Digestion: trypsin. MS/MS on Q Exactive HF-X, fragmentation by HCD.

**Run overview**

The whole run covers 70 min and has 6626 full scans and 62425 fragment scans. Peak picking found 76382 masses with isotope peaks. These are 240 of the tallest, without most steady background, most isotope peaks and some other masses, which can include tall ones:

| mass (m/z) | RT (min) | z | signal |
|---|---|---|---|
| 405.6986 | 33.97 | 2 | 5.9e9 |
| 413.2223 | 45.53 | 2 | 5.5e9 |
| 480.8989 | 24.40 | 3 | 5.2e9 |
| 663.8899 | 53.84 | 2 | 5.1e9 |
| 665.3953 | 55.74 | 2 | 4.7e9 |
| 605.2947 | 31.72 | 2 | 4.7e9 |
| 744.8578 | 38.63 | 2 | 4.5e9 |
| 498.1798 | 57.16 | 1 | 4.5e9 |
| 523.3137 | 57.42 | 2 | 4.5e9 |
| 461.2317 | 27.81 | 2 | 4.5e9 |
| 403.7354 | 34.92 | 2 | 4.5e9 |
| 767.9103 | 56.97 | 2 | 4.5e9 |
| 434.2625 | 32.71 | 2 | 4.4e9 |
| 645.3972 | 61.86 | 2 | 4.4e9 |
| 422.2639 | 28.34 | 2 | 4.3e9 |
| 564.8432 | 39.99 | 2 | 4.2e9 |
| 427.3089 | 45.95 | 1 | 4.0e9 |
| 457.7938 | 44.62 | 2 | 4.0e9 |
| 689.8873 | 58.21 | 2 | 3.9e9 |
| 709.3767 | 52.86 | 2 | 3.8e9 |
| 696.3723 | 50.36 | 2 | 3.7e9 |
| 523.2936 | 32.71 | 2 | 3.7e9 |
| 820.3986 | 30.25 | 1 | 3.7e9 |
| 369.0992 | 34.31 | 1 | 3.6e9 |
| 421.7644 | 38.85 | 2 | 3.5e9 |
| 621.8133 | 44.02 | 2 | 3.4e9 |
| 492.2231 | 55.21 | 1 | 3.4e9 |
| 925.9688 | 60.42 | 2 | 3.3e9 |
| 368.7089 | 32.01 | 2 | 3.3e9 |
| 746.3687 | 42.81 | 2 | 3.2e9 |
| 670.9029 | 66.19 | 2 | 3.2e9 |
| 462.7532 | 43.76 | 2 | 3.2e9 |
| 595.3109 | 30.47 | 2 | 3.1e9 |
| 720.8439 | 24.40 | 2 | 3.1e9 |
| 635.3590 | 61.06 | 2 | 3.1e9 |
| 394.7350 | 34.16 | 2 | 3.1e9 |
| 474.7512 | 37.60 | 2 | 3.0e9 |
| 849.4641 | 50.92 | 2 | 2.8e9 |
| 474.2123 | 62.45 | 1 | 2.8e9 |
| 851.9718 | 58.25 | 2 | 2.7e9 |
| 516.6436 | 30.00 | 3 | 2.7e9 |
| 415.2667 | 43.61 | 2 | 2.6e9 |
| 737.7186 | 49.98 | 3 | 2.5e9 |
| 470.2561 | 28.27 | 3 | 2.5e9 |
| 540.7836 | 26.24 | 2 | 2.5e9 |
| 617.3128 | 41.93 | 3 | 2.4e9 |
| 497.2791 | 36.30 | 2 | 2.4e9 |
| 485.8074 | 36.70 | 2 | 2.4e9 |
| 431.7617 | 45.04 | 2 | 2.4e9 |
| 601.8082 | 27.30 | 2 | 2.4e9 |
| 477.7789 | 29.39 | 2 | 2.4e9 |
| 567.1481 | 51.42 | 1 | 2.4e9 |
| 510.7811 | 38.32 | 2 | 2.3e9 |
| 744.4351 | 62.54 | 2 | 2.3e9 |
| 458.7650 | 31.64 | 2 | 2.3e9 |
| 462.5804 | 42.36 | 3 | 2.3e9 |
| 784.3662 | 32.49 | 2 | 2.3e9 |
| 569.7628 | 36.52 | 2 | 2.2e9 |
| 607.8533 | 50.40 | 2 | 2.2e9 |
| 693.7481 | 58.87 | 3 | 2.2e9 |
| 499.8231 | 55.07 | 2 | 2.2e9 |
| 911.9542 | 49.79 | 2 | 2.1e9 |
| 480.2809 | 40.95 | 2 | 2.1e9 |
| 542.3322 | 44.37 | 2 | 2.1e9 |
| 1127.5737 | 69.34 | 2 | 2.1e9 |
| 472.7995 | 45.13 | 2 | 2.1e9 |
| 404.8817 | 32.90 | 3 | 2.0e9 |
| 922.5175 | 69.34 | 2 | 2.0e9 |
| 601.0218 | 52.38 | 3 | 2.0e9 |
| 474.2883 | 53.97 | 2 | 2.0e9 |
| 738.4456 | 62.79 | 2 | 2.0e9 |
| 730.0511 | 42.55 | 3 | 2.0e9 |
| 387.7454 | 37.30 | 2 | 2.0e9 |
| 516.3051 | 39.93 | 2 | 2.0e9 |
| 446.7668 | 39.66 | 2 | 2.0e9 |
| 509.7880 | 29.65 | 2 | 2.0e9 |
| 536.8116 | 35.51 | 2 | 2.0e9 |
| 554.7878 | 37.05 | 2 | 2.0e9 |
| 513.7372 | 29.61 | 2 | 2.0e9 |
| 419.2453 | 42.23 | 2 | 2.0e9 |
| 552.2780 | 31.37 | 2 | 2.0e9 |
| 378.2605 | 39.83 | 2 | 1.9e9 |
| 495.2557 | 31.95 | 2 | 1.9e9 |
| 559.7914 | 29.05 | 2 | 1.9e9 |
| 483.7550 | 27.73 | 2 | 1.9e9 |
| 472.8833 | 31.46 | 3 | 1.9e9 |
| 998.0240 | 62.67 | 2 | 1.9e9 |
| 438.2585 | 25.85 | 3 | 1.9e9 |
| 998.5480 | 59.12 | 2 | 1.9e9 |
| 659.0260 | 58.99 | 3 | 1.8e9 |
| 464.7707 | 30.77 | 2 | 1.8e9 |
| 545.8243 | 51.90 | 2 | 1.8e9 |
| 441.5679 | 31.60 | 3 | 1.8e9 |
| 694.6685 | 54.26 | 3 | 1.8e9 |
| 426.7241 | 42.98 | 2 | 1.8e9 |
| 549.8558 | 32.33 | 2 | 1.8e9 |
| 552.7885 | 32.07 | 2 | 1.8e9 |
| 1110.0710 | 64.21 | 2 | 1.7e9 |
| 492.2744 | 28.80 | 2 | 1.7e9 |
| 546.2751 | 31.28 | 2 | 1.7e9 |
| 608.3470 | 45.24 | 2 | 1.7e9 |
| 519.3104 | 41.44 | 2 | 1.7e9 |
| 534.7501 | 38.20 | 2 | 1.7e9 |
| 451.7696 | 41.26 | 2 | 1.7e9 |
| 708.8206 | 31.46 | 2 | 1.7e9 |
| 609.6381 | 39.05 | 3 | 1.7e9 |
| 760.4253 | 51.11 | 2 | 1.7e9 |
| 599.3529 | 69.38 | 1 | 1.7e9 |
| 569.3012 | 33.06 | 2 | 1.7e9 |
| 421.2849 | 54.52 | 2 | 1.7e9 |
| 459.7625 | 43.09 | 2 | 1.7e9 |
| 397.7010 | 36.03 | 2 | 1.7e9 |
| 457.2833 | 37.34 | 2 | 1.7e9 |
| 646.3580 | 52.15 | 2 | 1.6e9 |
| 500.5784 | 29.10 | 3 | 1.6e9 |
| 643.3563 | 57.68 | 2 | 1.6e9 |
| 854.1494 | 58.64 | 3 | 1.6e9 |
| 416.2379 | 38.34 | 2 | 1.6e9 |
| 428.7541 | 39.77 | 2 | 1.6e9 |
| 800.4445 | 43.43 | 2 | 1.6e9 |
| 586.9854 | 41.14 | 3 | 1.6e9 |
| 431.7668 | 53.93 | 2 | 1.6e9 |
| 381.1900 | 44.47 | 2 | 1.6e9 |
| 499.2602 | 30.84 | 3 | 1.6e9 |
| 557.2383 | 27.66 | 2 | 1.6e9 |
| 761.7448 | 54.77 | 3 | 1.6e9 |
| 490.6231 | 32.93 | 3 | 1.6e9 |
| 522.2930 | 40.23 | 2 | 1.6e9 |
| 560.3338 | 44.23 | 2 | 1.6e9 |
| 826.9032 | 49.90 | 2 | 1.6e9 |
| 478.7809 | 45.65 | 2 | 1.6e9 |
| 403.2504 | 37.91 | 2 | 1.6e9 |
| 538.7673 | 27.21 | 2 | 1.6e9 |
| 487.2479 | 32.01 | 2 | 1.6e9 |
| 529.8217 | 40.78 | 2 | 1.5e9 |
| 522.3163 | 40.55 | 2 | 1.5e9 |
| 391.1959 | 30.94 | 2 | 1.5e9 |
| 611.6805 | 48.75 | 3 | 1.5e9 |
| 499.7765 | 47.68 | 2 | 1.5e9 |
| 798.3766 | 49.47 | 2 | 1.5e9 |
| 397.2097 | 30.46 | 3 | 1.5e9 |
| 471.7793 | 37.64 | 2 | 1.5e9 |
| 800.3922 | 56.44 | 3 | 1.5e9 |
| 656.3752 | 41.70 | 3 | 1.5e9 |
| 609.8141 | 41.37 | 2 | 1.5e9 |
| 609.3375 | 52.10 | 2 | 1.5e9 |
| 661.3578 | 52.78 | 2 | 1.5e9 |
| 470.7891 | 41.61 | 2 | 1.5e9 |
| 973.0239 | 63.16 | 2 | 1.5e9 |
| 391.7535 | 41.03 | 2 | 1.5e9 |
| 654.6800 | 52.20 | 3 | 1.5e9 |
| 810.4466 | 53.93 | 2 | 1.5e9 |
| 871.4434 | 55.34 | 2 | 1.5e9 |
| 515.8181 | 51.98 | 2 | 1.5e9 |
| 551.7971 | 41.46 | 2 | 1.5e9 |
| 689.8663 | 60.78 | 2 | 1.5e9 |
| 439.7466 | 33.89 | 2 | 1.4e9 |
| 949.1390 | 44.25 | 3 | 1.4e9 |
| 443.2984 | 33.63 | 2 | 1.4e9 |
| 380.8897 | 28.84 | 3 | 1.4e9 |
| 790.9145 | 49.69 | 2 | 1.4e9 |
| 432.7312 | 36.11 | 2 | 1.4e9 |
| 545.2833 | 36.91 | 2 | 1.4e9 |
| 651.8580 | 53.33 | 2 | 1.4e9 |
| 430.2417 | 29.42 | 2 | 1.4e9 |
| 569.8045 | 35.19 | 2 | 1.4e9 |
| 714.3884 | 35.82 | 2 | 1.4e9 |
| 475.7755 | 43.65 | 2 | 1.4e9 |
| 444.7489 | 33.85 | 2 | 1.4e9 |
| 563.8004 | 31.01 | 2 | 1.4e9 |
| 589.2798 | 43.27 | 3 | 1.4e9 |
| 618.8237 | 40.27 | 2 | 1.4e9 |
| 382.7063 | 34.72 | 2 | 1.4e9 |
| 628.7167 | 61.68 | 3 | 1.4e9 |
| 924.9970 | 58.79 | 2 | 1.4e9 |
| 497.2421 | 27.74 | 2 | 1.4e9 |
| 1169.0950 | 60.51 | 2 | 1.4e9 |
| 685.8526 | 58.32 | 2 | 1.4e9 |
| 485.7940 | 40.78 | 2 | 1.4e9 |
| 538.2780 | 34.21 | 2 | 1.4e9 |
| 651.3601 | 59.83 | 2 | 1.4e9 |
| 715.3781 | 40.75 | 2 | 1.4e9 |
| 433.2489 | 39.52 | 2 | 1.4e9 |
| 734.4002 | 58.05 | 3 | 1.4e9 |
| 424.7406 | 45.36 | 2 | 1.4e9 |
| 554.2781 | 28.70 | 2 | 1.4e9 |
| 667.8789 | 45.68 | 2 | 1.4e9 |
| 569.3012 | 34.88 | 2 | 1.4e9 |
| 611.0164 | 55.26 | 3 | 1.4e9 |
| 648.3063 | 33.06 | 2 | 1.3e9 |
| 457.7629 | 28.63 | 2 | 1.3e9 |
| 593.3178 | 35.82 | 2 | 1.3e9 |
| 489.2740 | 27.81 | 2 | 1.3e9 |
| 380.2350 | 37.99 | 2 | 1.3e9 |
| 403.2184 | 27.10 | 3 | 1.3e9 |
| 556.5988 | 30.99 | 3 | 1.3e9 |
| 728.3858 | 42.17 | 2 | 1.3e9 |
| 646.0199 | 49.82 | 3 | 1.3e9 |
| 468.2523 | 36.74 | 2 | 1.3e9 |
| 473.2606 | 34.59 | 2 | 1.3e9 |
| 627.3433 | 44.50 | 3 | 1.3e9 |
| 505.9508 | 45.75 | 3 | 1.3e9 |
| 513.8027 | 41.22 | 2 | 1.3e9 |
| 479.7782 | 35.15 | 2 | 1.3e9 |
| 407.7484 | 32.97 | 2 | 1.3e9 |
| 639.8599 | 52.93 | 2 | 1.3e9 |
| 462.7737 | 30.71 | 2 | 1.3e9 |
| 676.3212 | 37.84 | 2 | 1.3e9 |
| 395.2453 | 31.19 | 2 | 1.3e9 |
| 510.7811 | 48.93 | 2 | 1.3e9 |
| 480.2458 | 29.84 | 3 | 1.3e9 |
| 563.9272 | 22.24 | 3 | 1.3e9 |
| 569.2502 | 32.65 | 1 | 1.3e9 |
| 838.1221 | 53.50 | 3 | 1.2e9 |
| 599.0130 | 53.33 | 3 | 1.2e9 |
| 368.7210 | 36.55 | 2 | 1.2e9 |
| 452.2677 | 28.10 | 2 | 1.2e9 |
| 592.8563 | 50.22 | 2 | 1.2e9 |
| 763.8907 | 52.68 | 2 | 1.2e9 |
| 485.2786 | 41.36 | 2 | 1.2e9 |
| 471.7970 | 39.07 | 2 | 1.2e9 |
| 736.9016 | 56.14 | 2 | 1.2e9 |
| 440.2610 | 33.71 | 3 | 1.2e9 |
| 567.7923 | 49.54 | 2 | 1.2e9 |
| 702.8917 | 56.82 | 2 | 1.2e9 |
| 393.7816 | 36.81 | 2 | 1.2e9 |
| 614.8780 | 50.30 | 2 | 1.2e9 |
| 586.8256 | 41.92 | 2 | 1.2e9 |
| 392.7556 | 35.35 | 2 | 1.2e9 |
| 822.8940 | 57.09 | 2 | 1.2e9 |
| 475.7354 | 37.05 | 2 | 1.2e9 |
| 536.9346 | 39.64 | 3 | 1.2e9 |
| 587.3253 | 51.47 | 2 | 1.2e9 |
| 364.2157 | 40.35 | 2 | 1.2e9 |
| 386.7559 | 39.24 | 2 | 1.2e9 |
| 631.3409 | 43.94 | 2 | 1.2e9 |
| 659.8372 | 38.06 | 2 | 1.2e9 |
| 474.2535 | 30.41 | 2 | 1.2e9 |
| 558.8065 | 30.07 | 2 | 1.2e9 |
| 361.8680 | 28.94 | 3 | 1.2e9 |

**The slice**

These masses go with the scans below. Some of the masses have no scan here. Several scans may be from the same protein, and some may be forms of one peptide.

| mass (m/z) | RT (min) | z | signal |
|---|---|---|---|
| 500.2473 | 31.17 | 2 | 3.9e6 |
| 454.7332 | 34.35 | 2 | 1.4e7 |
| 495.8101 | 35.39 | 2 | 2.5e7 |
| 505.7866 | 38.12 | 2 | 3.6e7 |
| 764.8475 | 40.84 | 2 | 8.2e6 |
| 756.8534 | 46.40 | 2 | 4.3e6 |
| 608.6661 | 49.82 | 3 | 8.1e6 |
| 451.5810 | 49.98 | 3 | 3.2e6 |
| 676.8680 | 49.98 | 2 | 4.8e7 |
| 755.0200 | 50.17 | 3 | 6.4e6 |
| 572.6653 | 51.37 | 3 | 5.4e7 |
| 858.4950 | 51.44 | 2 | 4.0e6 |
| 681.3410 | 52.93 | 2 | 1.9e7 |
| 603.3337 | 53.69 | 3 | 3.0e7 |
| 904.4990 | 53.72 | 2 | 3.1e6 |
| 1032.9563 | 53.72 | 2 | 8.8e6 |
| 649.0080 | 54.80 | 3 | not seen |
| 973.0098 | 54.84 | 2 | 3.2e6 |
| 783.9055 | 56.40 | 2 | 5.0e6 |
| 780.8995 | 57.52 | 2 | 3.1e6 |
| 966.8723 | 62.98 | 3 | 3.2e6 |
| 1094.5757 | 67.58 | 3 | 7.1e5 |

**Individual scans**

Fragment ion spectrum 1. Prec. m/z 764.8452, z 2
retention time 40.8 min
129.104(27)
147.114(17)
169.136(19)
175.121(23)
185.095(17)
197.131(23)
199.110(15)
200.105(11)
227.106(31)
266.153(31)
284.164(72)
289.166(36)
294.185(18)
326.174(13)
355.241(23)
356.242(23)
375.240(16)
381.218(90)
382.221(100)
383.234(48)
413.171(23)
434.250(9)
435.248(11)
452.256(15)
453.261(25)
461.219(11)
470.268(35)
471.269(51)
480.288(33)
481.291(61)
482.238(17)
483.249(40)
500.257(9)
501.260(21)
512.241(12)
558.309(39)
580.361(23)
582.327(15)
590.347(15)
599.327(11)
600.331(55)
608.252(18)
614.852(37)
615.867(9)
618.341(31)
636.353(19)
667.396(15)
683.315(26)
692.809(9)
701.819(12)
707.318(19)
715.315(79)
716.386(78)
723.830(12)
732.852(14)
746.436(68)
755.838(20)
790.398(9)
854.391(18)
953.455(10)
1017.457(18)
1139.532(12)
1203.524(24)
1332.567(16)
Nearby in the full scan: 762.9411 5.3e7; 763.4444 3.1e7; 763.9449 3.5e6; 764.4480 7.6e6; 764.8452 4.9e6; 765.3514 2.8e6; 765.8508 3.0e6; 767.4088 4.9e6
Fragment assignments: y1 +R = 175.121; y2 +N = 289.166; y4 +GD = 461.219; y5 +M(ox) = 608.252; y6 +V = 707.318; y7 +F = 854.391; y8 +Y = 1017.457; y10 +GE = 1203.524; y11 +E = 1332.567; y12++ +P = 715.315; b2 +VP = 197.131; b3 +E = 326.174; b5 +GE = 512.241; y7-CH4SO = 790.398; y8-CH4SO = 953.455; y10-CH4SO = 1139.532; y12-CH4SO++ = 683.315; a2 = 169.136; p-CH4SO++ = 732.852; p-H2O++ = 755.838
ID: VPEGEYFVM(ox)GDNR (prob. 0.90)
Protein: Signal peptidase I (lepB, A0AAW9JVG0)

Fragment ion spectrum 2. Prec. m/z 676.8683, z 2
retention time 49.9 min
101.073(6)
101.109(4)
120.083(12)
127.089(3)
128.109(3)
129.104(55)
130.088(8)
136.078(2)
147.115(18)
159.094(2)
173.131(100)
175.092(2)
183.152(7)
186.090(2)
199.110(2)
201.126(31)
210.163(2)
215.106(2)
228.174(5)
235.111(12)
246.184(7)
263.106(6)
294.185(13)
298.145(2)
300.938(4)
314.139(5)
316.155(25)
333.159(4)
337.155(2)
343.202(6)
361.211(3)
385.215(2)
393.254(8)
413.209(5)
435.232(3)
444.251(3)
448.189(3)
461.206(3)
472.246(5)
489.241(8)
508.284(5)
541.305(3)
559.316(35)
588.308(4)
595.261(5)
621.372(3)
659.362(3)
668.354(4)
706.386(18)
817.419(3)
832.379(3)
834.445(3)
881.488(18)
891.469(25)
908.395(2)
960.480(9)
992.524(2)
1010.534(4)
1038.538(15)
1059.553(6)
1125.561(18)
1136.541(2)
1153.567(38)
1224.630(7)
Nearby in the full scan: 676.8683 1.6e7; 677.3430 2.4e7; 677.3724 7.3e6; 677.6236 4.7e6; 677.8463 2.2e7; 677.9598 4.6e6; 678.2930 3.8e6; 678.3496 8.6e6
Fragment assignments: y1 +K = 147.115; y2 +F = 294.185; y3 +V = 393.254; y4 +D = 508.284; y5 +L = 621.372; y7 +PY = 881.488; y8 +E = 1010.534; y9 +D = 1125.561; y10 +V = 1224.630; b2 +KV = 228.174; b3 +D = 343.202; b4 +E = 472.246; b8 = 960.480; b9 +V = 1059.553; y1-H2O = 129.104; y1-NH3 = 130.088; y8-H2O = 992.524; b2-H2O = 210.163; a1 = 101.109; a4 = 444.251; p-NH3++ = 668.354; internal PYLD = 489.241; internal PYLDV = 588.308; imm F = 120.083; imm Y = 136.078
ID: KVDEPYLDVFK (prob. 0.99)
Protein: Signal peptidase I (lepB, A0AAW9JVG0)
Further peaks fit a co-eluting peptide: TVDFGQFPTDVK (2+), giving b2 = 201.126; y2 = 246.184; b3 = 316.155; y3 = 361.211; y5 = 559.316; y6 = 706.386; y7 = 834.445; y8 = 891.469; y9 = 1038.538; y10 = 1153.567

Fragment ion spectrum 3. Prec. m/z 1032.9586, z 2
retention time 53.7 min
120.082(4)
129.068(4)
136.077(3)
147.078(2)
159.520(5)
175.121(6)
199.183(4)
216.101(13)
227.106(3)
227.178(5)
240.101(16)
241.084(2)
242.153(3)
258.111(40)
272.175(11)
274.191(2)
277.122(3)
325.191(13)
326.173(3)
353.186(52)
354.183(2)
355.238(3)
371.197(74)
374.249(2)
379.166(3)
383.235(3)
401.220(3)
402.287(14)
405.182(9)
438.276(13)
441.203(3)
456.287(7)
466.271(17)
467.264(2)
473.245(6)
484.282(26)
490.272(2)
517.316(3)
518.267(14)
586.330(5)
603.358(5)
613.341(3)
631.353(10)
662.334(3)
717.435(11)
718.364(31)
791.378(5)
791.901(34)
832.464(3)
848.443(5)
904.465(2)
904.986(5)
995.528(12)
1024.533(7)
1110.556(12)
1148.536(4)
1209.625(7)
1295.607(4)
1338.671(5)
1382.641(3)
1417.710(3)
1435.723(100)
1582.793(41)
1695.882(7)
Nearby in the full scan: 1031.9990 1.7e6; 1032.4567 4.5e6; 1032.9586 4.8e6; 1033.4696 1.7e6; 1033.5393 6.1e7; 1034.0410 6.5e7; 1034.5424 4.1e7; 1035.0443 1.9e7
Fragment assignments: y1 +R = 175.121; y2 +P = 272.175; y3 +E = 401.220; y5 +NF = 662.334; y6 +E = 791.378; y7 +I = 904.465; y9 +DE = 1148.536; y10 +F = 1295.607; y11 +S = 1382.641; b2 +TN = 216.101; b3 +Y = 379.166; imm F = 120.082; imm Y = 136.077
ID: TNYSDTSFDEIENFEPR as its M+1 isotope (prob. 0.90)
Protein: Signal peptidase I (lepB, A0AAW9JVG0)

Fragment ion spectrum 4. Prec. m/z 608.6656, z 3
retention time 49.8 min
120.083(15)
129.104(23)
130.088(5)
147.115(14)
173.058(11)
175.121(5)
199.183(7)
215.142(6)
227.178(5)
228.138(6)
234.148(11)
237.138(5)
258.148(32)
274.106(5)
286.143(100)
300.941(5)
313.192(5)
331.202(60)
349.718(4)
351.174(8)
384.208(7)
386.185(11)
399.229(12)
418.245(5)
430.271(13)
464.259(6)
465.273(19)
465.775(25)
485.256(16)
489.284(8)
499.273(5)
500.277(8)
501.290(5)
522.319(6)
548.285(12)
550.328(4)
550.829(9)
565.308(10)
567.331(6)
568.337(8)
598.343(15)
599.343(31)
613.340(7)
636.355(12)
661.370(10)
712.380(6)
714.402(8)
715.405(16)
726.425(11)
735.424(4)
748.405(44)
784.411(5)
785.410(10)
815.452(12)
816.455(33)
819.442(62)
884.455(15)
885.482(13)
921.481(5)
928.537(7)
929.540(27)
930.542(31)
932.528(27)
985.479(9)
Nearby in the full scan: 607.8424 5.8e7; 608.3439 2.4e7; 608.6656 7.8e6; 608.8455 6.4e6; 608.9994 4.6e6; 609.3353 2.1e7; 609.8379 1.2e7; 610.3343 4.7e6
Fragment assignments: y1 +K = 147.115; y3 +M(ox)G = 351.174; y4 +L = 464.259; y5 +T = 565.308; y6 +F = 712.380; y9 +TGD = 985.479; y13+++ = 485.256; b5 = 613.340; b6 +L = 726.425; y1-H2O = 129.104; y1-NH3 = 130.088; y5-NH3 = 548.285; y9-CH4SO = 921.481; imm F = 120.083
ID: LKENQLLTGDFTLM(ox)GK (prob. 0.90)
Protein: Signal peptidase I (lepB, A0AAW9JVG0)
Further peaks fit a co-eluting peptide: DGILTFHVPSK (2+), giving b2 = 173.058; y2 = 234.148; b3 = 286.143; y3 = 331.202; b4 = 399.229; y4 = 430.271; b5 = 500.277; y5 = 567.331; y6 = 714.402; b7 = 784.411; y7 = 815.452; y8 = 928.537

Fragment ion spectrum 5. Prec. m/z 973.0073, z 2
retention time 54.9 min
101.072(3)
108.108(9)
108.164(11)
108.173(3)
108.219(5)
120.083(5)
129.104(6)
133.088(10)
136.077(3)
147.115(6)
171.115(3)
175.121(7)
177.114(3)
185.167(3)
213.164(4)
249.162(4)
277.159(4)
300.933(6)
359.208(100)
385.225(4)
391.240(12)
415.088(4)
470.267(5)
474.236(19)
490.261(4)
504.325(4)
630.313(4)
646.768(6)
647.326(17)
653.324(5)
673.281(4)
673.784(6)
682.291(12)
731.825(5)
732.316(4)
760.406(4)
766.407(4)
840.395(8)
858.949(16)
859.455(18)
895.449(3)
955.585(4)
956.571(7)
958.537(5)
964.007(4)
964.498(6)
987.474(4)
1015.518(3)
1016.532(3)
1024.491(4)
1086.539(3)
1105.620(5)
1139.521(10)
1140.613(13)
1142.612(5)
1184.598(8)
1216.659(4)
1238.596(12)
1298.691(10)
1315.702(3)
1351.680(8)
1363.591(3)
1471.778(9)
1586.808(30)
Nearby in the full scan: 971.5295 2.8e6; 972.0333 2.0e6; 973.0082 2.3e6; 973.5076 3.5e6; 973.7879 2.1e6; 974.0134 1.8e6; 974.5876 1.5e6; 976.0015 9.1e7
Fragment assignments: y1 +R = 175.121; y3 +PS = 359.208; y4 +D = 474.236; y8 = 840.395; y9 +F = 987.474; y10 +V = 1086.539; y12 +IV = 1298.691; y15++ +RFD = 858.949; b3 +IDR = 385.225; b5 +FD = 647.326; b6 +I = 760.406; b9 +VVF = 1105.620; b13 = 1471.778; b14 +D = 1586.808; p-H2O++ = 964.007; p-NH3++ = 964.498; internal IV-CO = 185.167; internal IV = 213.164; imm F = 120.083; y15++ iso1 = 859.455
ID: IDRFDIVVFPGPDDPSR (prob. 0.99)
Protein: Signal peptidase I (lepB, A0AAW9JVG0)

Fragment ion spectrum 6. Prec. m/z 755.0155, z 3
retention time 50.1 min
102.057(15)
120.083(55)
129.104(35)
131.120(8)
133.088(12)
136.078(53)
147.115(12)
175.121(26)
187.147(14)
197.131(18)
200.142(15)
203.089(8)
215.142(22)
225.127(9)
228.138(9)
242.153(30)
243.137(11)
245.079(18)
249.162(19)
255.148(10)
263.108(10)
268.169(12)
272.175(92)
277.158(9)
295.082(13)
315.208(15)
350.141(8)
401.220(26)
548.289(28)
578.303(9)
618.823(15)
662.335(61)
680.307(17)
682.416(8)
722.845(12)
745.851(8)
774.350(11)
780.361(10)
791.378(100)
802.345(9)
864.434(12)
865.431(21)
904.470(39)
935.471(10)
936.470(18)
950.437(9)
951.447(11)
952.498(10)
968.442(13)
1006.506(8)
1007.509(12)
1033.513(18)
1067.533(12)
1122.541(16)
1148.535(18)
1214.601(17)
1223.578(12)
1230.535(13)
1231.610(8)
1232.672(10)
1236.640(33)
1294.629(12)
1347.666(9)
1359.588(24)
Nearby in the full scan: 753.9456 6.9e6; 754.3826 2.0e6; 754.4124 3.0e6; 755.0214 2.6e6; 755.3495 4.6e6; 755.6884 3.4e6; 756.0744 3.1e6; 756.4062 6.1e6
Fragment assignments: y1 +R = 175.121; y2 +P = 272.175; y3 +E = 401.220; y4 +F = 548.289; y5 +N = 662.335; y6 +E = 791.378; y7 +I = 904.470; y8 +E = 1033.513; y9 +D = 1148.535; b2 +AK = 200.142; b5 +TNY = 578.303; b7 +SD = 780.361; b9 +TS = 968.442; b11 +FD = 1230.535; b12 +E = 1359.588; b12++ = 680.307; y2-NH3 = 255.148; y6-NH3 = 774.350; b9-H2O = 950.437; internal EI-CO = 215.142; internal EI-H2O = 225.127; internal EI = 243.137; internal DE = 245.079; internal FD = 263.108; internal SFD = 350.141; imm E = 102.057; imm F = 120.083; imm Y = 136.078
ID: AKTNYSDTSFDEIENFEPR (prob. 0.90)
Protein: Signal peptidase I (lepB, A0AAW9JVG0)

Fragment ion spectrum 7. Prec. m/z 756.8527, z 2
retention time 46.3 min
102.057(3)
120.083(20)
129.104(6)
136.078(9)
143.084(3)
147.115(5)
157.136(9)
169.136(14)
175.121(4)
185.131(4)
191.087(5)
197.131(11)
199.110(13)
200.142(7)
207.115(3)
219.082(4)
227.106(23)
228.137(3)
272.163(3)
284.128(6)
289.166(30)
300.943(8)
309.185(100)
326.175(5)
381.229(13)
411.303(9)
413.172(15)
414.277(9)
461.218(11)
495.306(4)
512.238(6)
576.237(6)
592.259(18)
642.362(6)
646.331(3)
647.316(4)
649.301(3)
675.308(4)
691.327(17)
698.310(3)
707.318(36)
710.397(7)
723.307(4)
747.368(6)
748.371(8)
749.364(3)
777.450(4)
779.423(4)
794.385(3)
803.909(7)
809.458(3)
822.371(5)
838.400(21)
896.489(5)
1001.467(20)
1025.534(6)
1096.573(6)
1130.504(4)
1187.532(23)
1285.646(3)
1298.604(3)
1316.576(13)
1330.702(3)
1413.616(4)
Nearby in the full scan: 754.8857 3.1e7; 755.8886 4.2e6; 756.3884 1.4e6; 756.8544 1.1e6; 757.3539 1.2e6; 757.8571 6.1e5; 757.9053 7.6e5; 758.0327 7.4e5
Relative to scan 1, this peptide measures about 15.98 Da lighter. Recurring here: that scan's b2, b3, b5, y1, y2 and y4. Shifted by that mass: scan 1's y5 to 592.259, y6 to 691.327, y7 to 838.400, y8 to 1001.467, y10 to 1187.532.
Fragment assignments: y1 +R = 175.121; y2 +N = 289.166; y4 +GD = 461.218; y5 +M = 592.259; y6 +V = 691.327; y7 +F = 838.400; y8 +Y = 1001.467; y9 +E = 1130.504; y10 +G = 1187.532; y11 +E = 1316.576; y12++ +P = 707.318; b2 +VP = 197.131; b3 +E = 326.175; b5 +GE = 512.238; b6 +Y = 675.308; b7 +F = 822.371; y12-H2O++ = 698.310; a2 = 169.136; a6 = 647.316; a7 = 794.385; internal PE-CO = 199.110; internal PE = 227.106; internal PEG = 284.128; internal PEGE = 413.172; internal PEGEY = 576.237; internal PEGEYF = 723.307; imm E = 102.057; imm F = 120.083; imm Y = 136.078
ID: VPEGEYFVMGDNR (prob. 0.99)
Protein: Signal peptidase I (lepB, A0AAW9JVG0)

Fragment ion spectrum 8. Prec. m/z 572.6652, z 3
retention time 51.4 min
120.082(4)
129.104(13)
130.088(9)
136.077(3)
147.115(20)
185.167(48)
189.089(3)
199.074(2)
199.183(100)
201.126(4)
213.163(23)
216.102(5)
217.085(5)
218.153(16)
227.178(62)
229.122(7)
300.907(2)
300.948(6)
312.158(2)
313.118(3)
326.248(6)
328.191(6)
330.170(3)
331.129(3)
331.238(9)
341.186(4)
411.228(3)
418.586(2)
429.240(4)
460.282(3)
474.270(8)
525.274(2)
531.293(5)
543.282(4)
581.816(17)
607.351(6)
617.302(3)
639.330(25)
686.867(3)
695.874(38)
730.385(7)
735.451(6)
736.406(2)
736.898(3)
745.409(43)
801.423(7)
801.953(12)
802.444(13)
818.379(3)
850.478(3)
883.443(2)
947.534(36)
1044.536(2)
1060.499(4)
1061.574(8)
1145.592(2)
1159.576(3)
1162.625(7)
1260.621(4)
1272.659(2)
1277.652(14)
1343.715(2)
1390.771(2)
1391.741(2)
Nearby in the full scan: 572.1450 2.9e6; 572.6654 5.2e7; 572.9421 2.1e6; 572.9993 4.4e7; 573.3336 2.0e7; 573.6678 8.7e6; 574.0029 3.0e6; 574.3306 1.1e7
Fragment assignments: y1 +K = 147.115; y2 +A = 218.153; y3 +L = 331.238; y4 +E = 460.282; y5 +F = 607.351; y6 +K = 735.451; y7 +D = 850.478; y8 +P = 947.534; y8++ = 474.270; y9 +N = 1061.574; y9++ = 531.293; y10 +T = 1162.625; y10++ = 581.816; y11 +D = 1277.652; y11++ = 639.330; y12++ +I = 695.874; y13++ +V = 745.409; y14++ +L = 801.953; b2 +IL = 227.178; b3 +V = 326.248; y1-H2O = 129.104; y1-NH3 = 130.088; y2-NH3 = 201.126; y10-NH3 = 1145.592; y11-NH3 = 1260.621; y12-H2O++ = 686.867; y13-H2O++ = 736.406; y13-NH3++ = 736.898; a2 = 199.183; internal LV-CO = 185.167; internal DT-CO = 189.089; internal DT-H2O = 199.074; internal LV = 213.163; internal TN = 216.102; internal DT = 217.085; internal ID = 229.122; internal IDT-H2O = 312.158; internal DTN-H2O = 313.118; internal VID = 328.191; internal IDT = 330.170; internal DTN = 331.129; internal PDK = 341.186; internal VIDT = 429.240; internal PDKFE = 617.302; internal PDKFEL = 730.385; imm F = 120.082
ID: ILVIDTNPDKFELAK (prob. 0.99)
Protein: S-(hydroxymethyl)glutathione dehydrogenase (RAK27_03710, A0AAW9JYH8)

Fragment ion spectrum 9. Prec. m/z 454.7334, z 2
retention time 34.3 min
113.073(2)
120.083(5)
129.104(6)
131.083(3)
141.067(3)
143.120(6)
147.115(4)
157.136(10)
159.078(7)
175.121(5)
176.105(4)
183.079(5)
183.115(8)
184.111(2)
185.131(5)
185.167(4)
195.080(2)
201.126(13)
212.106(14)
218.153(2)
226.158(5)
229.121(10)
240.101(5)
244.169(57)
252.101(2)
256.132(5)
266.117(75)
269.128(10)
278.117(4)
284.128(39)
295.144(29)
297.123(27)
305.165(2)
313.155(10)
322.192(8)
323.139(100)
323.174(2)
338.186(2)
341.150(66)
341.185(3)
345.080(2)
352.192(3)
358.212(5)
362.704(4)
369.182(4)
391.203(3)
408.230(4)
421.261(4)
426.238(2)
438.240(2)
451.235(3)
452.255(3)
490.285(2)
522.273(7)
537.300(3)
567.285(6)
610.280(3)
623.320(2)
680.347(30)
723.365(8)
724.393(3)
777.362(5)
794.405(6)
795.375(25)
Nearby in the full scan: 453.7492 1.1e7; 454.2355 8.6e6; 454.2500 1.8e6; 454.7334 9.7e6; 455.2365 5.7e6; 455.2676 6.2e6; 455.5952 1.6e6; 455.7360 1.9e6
Fragment assignments: y1 +R = 175.121; y2 +F = 322.192; y3 +E = 451.235; y4 +A = 522.273; y5 +T = 623.320; y6 +G = 680.347; y7 +D = 795.375; b2 +ID = 229.121; y2-NH3 = 305.165; y7-H2O = 777.362; b4-H2O = 369.182; a2 = 201.126; imm F = 120.083
ID: IDGTAEFR (prob. 0.99)
Protein: Signal peptidase I (lepB, A0AAW9JVG0)

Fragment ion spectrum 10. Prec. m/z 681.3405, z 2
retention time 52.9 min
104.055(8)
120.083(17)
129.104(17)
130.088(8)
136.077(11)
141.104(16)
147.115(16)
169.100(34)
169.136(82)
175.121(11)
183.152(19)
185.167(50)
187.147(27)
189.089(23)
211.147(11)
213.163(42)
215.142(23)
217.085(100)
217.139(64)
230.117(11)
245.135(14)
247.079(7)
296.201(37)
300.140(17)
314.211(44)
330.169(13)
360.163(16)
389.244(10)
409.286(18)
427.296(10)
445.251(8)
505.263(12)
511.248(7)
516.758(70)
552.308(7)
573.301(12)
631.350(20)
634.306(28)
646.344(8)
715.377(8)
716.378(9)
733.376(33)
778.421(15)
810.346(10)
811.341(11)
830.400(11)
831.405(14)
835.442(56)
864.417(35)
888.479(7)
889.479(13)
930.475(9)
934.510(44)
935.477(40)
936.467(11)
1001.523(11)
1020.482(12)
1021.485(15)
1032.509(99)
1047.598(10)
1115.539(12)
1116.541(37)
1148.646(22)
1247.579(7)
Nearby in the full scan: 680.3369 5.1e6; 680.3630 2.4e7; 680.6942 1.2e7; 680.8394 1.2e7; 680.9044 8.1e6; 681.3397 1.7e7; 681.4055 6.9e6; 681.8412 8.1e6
Fragment assignments: y1 +R = 175.121; y4 +QAM = 505.263; y5 +E = 634.306; y6 +V = 733.376; y7 +M = 864.417; y9 +PA = 1032.509; y9++ = 516.758; y10++ +L = 573.301; b2 +SE = 217.085; b3 +L = 330.169; a2 = 189.089; internal PAM = 300.140; internal MVE = 360.163; imm M = 104.055
ID: SELPAMVEQAMR (prob. 0.99)
Protein: S-(hydroxymethyl)glutathione dehydrogenase (RAK27_03710, A0AAW9JYH8)
Further peaks fit a co-eluting peptide: IVTIVGFGAEQVK (2+), giving y1 = 147.115; b2 = 213.163; b3 = 314.211; b4 = 427.296; y6 = 631.350; y7 = 778.421; y8 = 835.442; y9 = 934.510; y10 = 1047.598; y11 = 1148.646

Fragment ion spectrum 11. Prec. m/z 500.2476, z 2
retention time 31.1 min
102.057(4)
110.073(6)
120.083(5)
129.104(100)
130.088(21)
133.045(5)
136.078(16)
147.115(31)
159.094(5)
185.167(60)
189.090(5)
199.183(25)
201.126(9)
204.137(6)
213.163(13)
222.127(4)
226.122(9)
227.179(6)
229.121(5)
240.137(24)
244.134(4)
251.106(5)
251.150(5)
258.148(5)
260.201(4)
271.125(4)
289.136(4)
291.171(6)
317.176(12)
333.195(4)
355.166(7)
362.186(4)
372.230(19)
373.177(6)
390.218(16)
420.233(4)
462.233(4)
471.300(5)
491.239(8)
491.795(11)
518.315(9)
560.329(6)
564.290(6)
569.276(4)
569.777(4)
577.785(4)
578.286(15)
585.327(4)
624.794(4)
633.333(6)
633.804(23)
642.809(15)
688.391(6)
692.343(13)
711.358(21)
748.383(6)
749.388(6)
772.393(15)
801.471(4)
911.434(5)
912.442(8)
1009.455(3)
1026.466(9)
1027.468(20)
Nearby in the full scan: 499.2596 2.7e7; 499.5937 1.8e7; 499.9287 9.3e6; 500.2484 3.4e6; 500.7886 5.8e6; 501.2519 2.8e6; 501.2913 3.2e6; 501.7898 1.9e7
Fragment assignments: y1 +K = 147.115; y2 +G = 204.137; y3 +S = 291.171; y5 +C(cam)L = 564.290; y6 +F = 711.358; y7++ +K = 420.233; b2 +C(cam)K = 289.136; b5++ +FC(cam)L = 355.166; y1-H2O = 129.104; y1-NH3 = 130.088; b2-H2O = 271.125; a1 = 133.045; p-H2O++ = 491.239; imm F = 120.083
ID: C(cam)KFC(cam)LSGK (prob. 0.99)
Protein: S-(hydroxymethyl)glutathione dehydrogenase (RAK27_03710, A0AAW9JYH8)
Further peaks fit a co-eluting peptide: LVEKDYDDKGWK (3+), giving b2 = 213.163; y2 = 333.195; y3 = 390.218; y4 = 518.315; y7 = 911.434; y8 = 1026.466

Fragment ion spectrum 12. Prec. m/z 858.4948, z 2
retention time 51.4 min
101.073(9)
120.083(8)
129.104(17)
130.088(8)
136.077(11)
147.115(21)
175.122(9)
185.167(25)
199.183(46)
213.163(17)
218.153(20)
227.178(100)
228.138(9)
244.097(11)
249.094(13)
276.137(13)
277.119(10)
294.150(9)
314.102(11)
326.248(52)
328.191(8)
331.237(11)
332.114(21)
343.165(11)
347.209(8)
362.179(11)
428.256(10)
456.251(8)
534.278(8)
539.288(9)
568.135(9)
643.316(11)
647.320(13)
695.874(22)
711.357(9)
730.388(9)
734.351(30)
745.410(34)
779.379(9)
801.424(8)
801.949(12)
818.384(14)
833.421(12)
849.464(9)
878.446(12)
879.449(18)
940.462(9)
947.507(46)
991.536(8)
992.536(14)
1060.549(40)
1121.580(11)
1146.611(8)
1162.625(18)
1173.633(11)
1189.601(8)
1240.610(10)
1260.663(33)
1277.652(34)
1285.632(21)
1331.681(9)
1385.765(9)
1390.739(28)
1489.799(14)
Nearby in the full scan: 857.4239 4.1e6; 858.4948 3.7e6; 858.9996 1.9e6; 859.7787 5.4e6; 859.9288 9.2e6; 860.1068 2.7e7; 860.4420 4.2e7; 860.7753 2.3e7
The same neutral mass as scan 8, at another charge and at about the same time. The peaks in common include that scan's y1, y2, y3, y10, y11, y12++, y13++ and y14++.
Fragment assignments: y1 +K = 147.115; y2 +A = 218.153; y3 +L = 331.237; y10 = 1162.625; y11 +D = 1277.652; y12 +I = 1390.739; y12++ = 695.874; y13 +V = 1489.799; y13++ = 745.410; y14++ +L = 801.949; b2 +IL = 227.178; b3 +V = 326.248; y1-H2O = 129.104; y1-NH3 = 130.088; a2 = 199.183; internal LV-CO = 185.167; internal LV = 213.163; internal VID = 328.191; internal PDKFEL = 730.388; imm F = 120.083
ID: ILVIDTNPDKFELAK (prob. 0.99)
Protein: S-(hydroxymethyl)glutathione dehydrogenase (RAK27_03710, A0AAW9JYH8)
Further peaks fit a co-eluting peptide: LDAGVSILNVSGGADTAR (2+), giving y1 = 175.122; y3 = 347.209; b5 = 456.251; y7 = 647.320; y8 = 734.351; y9 = 833.421; y11 = 1060.549; y12 = 1173.633; y13 = 1260.663

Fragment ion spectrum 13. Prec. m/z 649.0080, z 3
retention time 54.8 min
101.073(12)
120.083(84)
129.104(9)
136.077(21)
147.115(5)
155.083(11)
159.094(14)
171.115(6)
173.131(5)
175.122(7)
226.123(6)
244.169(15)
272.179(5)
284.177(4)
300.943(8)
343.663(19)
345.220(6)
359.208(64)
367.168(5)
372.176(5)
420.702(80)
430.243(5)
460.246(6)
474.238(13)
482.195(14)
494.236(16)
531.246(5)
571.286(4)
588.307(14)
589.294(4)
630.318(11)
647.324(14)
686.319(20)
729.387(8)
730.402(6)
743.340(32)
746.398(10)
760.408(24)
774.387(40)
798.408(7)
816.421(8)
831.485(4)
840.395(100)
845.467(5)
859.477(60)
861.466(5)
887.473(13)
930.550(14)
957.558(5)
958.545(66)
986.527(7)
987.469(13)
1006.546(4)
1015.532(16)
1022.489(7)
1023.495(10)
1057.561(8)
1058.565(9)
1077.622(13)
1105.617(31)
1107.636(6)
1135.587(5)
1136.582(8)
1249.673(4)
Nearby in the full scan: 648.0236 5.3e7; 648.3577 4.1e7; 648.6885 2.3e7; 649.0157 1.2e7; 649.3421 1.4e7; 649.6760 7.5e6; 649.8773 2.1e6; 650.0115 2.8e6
The same neutral mass as scan 5, in a different charge state and at about the same time. The peaks in common include scan 5's b5, b6, b9, y1, y3, y4, y8 and y9.
Fragment assignments: y1 +R = 175.122; y3 +PS = 359.208; y4 +D = 474.238; y6 +PD = 686.319; y6++ = 343.663; y7 +G = 743.340; y7++ = 372.176; y8 +P = 840.395; y8++ = 420.702; y9 +F = 987.469; y9++ = 494.236; b5 = 647.324; b6 +I = 760.408; b7 +V = 859.477; b7++ = 430.243; b8 +V = 958.545; b9 +F = 1105.617; a7 = 831.485; a8 = 930.550; a9 = 1077.622; internal PG = 155.083; internal PGPD = 367.168; internal PGPDD = 482.195; imm F = 120.083
ID: IDRFDIVVFPGPDDPSR (prob. 0.99)
Protein: Signal peptidase I (lepB, A0AAW9JVG0)

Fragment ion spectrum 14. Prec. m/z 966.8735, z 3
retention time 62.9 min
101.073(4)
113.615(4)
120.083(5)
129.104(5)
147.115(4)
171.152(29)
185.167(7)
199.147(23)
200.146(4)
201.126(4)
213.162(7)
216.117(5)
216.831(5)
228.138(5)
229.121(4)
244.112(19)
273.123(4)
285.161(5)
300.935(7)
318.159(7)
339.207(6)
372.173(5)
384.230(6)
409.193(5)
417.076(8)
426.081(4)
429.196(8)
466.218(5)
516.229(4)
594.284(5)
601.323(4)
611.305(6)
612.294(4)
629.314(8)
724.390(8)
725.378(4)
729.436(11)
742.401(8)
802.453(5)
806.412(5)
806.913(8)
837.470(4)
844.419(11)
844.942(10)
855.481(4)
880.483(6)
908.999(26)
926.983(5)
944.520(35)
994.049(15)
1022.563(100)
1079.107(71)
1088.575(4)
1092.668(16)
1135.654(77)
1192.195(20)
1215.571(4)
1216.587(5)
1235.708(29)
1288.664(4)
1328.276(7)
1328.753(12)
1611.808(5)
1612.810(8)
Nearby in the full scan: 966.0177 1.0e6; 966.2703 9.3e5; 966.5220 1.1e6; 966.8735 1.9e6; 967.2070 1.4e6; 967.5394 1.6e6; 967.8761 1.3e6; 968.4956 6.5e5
Fragment assignments: y16++ = 880.483; y17++ +G = 908.999; y18++ +A = 944.520; y19++ +V = 994.049; y20++ +G = 1022.563; y21++ +I = 1079.107; y22++ +I = 1135.654; y23++ +I = 1192.195; y24++ +S = 1235.708; b2 +GW = 244.112; b4 +GQ = 429.196; b5 +S = 516.229; b6 +I = 629.314; b7 +I = 742.401; b8 +I = 855.481; b6-H2O = 611.305; b6-NH3 = 612.294; b7-H2O = 724.390; b7-NH3 = 725.378; b8-H2O = 837.470; a2 = 216.117; internal LV-CO = 185.167; internal SI = 201.126; internal LV = 213.162; internal GVA = 228.138; internal GQS = 273.123; internal GVAG = 285.161; internal WGQ = 372.173; imm Q = 101.073; imm F = 120.083
ID: GWGQSIIIGVAGAGQEISTRPFQLVTGR (prob. 0.90)
Protein: S-(hydroxymethyl)glutathione dehydrogenase (RAK27_03710, A0AAW9JYH8)

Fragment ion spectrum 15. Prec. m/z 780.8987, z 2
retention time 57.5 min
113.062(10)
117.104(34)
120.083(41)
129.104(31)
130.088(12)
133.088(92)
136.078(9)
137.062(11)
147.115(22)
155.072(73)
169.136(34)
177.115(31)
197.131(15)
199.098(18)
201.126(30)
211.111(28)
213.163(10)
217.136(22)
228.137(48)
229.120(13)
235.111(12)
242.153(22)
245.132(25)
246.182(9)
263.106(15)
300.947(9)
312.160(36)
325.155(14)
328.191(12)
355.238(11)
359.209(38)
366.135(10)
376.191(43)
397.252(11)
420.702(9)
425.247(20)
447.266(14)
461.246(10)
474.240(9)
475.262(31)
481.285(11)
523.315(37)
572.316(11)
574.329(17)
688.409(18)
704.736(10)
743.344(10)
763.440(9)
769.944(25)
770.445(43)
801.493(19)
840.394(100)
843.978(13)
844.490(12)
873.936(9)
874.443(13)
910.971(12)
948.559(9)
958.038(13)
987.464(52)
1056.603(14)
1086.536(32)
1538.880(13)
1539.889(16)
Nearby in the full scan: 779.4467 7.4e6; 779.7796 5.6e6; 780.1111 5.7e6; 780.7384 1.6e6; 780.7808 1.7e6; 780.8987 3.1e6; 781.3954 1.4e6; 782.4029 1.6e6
Compared with scan 5, the neutral mass is about 384.22 Da lighter. Recurring here: scan 5's y3, y4, y8, y9 and y10. Moved by the same mass: that scan's b5 to 263.106 (b2 here), b6 to 376.191 (b3 here).
Fragment assignments: y3 +PSR = 359.209; y4 +D = 474.240; y7 +GPD = 743.344; y8 +P = 840.394; y8++ = 420.702; y9 +F = 987.464; y10 +V = 1086.536; b2 +FD = 263.106; b3 +I = 376.191; b4 +V = 475.262; b5 +V = 574.329; y2-NH3 = 245.132; a2 = 235.111; a4 = 447.266; internal DIV = 328.191; imm F = 120.083
ID: FDIVVFPGPDDPSR (prob. 0.99)
Protein: Signal peptidase I (lepB, A0AAW9JVG0)

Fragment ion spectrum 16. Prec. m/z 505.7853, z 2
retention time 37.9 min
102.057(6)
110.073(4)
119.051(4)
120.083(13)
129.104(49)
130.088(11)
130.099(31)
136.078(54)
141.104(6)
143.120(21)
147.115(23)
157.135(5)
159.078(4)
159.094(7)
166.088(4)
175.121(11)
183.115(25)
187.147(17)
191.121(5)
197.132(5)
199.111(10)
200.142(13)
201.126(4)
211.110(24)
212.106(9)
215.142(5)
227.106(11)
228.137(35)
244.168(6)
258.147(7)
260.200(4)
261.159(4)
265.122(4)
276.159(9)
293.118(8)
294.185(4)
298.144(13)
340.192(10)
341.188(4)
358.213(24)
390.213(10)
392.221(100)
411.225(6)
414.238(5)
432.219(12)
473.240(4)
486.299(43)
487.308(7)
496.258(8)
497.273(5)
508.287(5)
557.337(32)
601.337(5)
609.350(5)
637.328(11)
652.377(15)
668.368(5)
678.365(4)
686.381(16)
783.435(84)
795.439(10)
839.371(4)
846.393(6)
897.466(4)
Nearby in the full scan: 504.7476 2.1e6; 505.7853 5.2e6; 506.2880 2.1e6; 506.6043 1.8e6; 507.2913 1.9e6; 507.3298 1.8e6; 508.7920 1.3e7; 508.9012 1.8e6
Fragment assignments: y1 +K = 147.115; y2 +E = 276.159; y4 +PL = 486.299; y5 +A = 557.337; y6 +E = 686.381; y7 +P = 783.435; y7++ = 392.221; b2 +IN = 228.137; y1-H2O = 129.104; y1-NH3 = 130.088; y2-H2O = 258.147; y6-H2O = 668.368; b2-NH3 = 211.110; a2 = 200.142; p-NH3++ = 497.273; internal PE-CO = 199.111; internal NP = 212.106; internal PE = 227.106; internal PEA = 298.144; internal PLE = 340.192; internal PEAPL = 508.287; internal PEAPLE = 637.328; imm E = 102.057
ID: INPEAPLEK (prob. 0.99)
Protein: S-(hydroxymethyl)glutathione dehydrogenase (RAK27_03710, A0AAW9JYH8)

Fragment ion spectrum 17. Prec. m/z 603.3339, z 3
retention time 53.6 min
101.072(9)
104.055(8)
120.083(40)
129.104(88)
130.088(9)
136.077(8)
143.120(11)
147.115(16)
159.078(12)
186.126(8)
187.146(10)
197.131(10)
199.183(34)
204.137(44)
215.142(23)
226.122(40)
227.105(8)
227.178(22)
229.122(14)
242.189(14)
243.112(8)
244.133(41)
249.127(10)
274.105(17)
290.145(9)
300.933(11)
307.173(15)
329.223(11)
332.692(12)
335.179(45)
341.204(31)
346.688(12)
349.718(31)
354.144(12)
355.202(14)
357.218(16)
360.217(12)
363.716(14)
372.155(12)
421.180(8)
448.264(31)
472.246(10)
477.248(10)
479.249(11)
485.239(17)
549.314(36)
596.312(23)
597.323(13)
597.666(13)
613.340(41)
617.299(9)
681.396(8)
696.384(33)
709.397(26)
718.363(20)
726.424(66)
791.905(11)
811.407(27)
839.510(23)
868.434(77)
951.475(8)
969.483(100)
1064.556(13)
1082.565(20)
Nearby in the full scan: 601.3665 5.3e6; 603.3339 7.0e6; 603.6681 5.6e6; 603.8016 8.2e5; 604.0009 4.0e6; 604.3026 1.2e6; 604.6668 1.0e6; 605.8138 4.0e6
Relative to scan 4, this peptide measures about 16.00 Da lighter. Recurring here: scan 4's b5, b6 and y1. Shifted by that mass: scan 4's y3 to 335.179, y4 to 448.264, y5 to 549.314, y6 to 696.384, y9 to 969.483.
Fragment assignments: y1 +K = 147.115; y2 +G = 204.137; y3 +M = 335.179; y4 +L = 448.264; y5 +T = 549.314; y6 +F = 696.384; y7 +D = 811.407; y8 +G = 868.434; y9 +T = 969.483; y10 +L = 1082.565; b2 +LK = 242.189; b5 +ENQ = 613.340; b5++ = 307.173; b6 +L = 726.424; b6++ = 363.716; b7 +L = 839.510; y1-H2O = 129.104; y1-NH3 = 130.088; y2-H2O = 186.126; y9-H2O = 951.475; y10-H2O = 1064.556; b5-NH3 = 596.312; b6-NH3 = 709.397; b6-NH3++ = 355.202; internal TG = 159.078; internal LT-CO = 187.146; internal LT-H2O = 197.131; internal LL-CO = 199.183; internal LT = 215.142; internal LL = 227.178; internal NQ = 243.112; internal FT = 249.127; internal TGD = 274.105; internal ENQ-H2O = 354.144; internal ENQ = 372.155; internal TGDF = 421.180; internal ENQL = 485.239; imm Q = 101.072; imm M = 104.055; imm F = 120.083
ID: LKENQLLTGDFTLMGK (prob. 0.99)
Protein: Signal peptidase I (lepB, A0AAW9JVG0)

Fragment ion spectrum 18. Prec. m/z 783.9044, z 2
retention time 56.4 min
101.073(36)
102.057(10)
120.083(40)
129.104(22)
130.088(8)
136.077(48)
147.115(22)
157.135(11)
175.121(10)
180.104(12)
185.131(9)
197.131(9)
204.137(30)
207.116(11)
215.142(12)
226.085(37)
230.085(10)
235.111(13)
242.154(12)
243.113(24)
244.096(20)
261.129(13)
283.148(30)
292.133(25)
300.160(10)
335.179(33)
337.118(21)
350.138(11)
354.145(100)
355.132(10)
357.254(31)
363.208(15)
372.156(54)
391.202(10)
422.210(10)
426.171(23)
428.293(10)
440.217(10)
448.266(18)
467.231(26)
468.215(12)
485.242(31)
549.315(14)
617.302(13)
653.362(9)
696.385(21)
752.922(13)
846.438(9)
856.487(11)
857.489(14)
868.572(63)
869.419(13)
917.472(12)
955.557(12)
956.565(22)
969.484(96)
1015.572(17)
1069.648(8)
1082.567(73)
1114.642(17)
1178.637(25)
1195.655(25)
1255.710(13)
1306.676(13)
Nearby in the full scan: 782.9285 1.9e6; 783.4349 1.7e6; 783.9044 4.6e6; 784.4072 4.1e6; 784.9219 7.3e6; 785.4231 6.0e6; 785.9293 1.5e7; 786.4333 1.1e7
Relative to scan 17, this peptide measures about 241.19 Da lighter. The peaks in common include scan 17's y1, y2, y3, y4, y5, y6, y9 and y10. Moved by the same mass: that scan's b5 to 372.156 (b3 here), b6 to 485.242 (b4 here).
Fragment assignments: y1 +K = 147.115; y2 +G = 204.137; y3 +M = 335.179; y4 +L = 448.266; y5 +T = 549.315; y6 +F = 696.385; y9 +TGD = 969.484; y10 +L = 1082.567; y11 +L = 1195.655; b2 +EN = 244.096; b3 +Q = 372.156; b4 +L = 485.242; y1-H2O = 129.104; y1-NH3 = 130.088; y11-NH3 = 1178.637; y12-NH3 = 1306.676; b2-H2O = 226.085; b3-H2O = 354.145; b3-NH3 = 355.132; b4-H2O = 467.231; b4-NH3 = 468.215; a1 = 102.057; internal LT-H2O = 197.131; internal LT = 215.142; internal QL = 242.154; internal NQ = 243.113; imm Q = 101.073; imm F = 120.083
ID: ENQLLTGDFTLMGK (prob. 0.99)
Protein: Signal peptidase I (lepB, A0AAW9JVG0)
Further peaks fit a co-eluting peptide: FYDALVEAEVAPLK (2+), giving y3 = 357.254; b3 = 426.171; y4 = 428.293; y8 = 856.487; y9 = 955.557

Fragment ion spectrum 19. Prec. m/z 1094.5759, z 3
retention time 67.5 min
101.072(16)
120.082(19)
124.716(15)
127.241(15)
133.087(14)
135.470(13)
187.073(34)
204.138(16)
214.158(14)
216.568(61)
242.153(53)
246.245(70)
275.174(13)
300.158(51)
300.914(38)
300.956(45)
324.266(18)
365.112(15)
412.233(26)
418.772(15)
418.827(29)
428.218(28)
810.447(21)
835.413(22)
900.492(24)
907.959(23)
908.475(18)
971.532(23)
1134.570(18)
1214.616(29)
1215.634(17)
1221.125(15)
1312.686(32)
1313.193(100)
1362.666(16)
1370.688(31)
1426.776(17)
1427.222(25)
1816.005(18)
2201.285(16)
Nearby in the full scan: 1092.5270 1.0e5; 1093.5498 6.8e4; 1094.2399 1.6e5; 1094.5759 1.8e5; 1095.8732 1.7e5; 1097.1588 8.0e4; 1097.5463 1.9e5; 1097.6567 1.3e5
Fragment assignments: y2 +GK = 204.138; y3 +A = 275.174; y4 +H = 412.233; y8 = 900.492; y9 +A = 971.532; y11 +NE = 1214.616; y16++ = 907.959; y23++ = 1312.686; b2 +GE = 187.073; b3 +I = 300.158; b4 +Q = 428.218; imm Q = 101.072; imm F = 120.082; y23++ iso1 = 1313.193
ID: GEIQLDPFITHTLPFDQINEAFDLLHAGK as its M+2 isotope (prob. 0.45); else GEIQLDPFITHTLPFDQ(deam)INEAFDLLHAGK as its M+1 isotope (prob. 0.35); else GEIQLDPFITHTLPFDQIN(deam)EAFDLLHAGK as its M+1 isotope (prob. 0.05)
Protein: S-(hydroxymethyl)glutathione dehydrogenase (RAK27_03710, A0AAW9JYH8)

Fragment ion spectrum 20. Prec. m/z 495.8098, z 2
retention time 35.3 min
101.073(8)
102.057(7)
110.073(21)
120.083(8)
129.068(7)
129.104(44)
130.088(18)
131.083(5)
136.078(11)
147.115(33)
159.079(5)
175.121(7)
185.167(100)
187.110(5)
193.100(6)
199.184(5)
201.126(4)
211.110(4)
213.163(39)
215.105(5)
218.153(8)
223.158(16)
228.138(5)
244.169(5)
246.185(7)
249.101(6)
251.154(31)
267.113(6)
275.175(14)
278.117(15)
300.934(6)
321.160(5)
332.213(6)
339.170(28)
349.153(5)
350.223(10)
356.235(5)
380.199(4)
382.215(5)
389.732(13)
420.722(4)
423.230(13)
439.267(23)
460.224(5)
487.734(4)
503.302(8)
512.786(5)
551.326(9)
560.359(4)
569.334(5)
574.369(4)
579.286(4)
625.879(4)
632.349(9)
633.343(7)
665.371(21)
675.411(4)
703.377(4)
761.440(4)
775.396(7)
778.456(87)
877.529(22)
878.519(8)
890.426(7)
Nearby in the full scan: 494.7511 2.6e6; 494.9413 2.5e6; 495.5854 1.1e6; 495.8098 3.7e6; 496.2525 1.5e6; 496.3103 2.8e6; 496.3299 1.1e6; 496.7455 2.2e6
Fragment assignments: y1 +K = 147.115; y3 +FE = 423.230; y4 +K = 551.326; y5 +N = 665.371; y6 +L = 778.456; y6++ = 389.732; y7 +V = 877.529; y7++ = 439.267; b2 +IV = 213.163; y1-H2O = 129.104; y1-NH3 = 130.088; a2 = 185.167; internal LN = 228.138; internal LNK = 356.235; internal LNKF = 503.302; imm E = 102.057; imm F = 120.083
ID: IVLNKFEK (prob. 0.99)
Protein: Signal peptidase I (lepB, A0AAW9JVG0)

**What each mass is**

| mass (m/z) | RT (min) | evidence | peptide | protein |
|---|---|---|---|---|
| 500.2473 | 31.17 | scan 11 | C(cam)KFC(cam)LSGK | S-(hydroxymethyl)glutathione dehydrogenase (A0AAW9JYH8) |
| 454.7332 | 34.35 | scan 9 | IDGTAEFR | lepB |
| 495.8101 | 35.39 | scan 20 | IVLNKFEK | lepB |
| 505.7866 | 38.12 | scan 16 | INPEAPLEK | S-(hydroxymethyl)glutathione dehydrogenase (A0AAW9JYH8) |
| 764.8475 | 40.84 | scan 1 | VPEGEYFVM(ox)GDNR | lepB |
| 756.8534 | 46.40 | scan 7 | VPEGEYFVMGDNR | lepB |
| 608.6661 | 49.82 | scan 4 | LKENQLLTGDFTLM(ox)GK | lepB |
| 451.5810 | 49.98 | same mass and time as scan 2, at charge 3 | KVDEPYLDVFK | lepB |
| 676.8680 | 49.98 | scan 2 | KVDEPYLDVFK | lepB |
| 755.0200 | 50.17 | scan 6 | AKTNYSDTSFDEIENFEPR | lepB |
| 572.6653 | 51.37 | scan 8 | ILVIDTNPDKFELAK | S-(hydroxymethyl)glutathione dehydrogenase (A0AAW9JYH8) |
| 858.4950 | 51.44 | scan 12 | ILVIDTNPDKFELAK | S-(hydroxymethyl)glutathione dehydrogenase (A0AAW9JYH8) |
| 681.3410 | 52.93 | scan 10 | SELPAMVEQAMR | S-(hydroxymethyl)glutathione dehydrogenase (A0AAW9JYH8) |
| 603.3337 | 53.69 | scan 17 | LKENQLLTGDFTLMGK | lepB |
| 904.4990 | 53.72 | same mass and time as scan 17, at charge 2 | LKENQLLTGDFTLMGK | lepB |
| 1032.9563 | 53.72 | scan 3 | TNYSDTSFDEIENFEPR as its M+1 isotope | lepB |
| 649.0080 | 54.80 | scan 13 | IDRFDIVVFPGPDDPSR | lepB |
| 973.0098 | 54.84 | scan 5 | IDRFDIVVFPGPDDPSR | lepB |
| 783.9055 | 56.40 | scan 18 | ENQLLTGDFTLMGK | lepB |
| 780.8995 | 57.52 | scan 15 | FDIVVFPGPDDPSR | lepB |
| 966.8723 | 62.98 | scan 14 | GWGQSIIIGVAGAGQEISTRPFQLVTGR | S-(hydroxymethyl)glutathione dehydrogenase (A0AAW9JYH8) |
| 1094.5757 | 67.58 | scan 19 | GEIQLDPFITHTLPFDQINEAFDLLHAGK as its M+2 isotope (uncertain) | S-(hydroxymethyl)glutathione dehydrogenase (A0AAW9JYH8) |

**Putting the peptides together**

- Scans 1, 2, 3, 4, 5, 6, 7, 9, 13, 15, 17, 18 and 20: 10 peptides of Signal peptidase I (lepB, A0AAW9JVG0). These scans cover residues 2-20, 85-109, 136-146, 149-164, 170-182 and 199-206 of its 221 residues.
- Scans 8, 10, 11, 12, 14, 16 and 19: 6 peptides of S-(hydroxymethyl)glutathione dehydrogenase (RAK27_03710, A0AAW9JYH8). These scans cover residues 95-102, 155-163, 214-228, 280-307 and 321-361 of its 370 residues.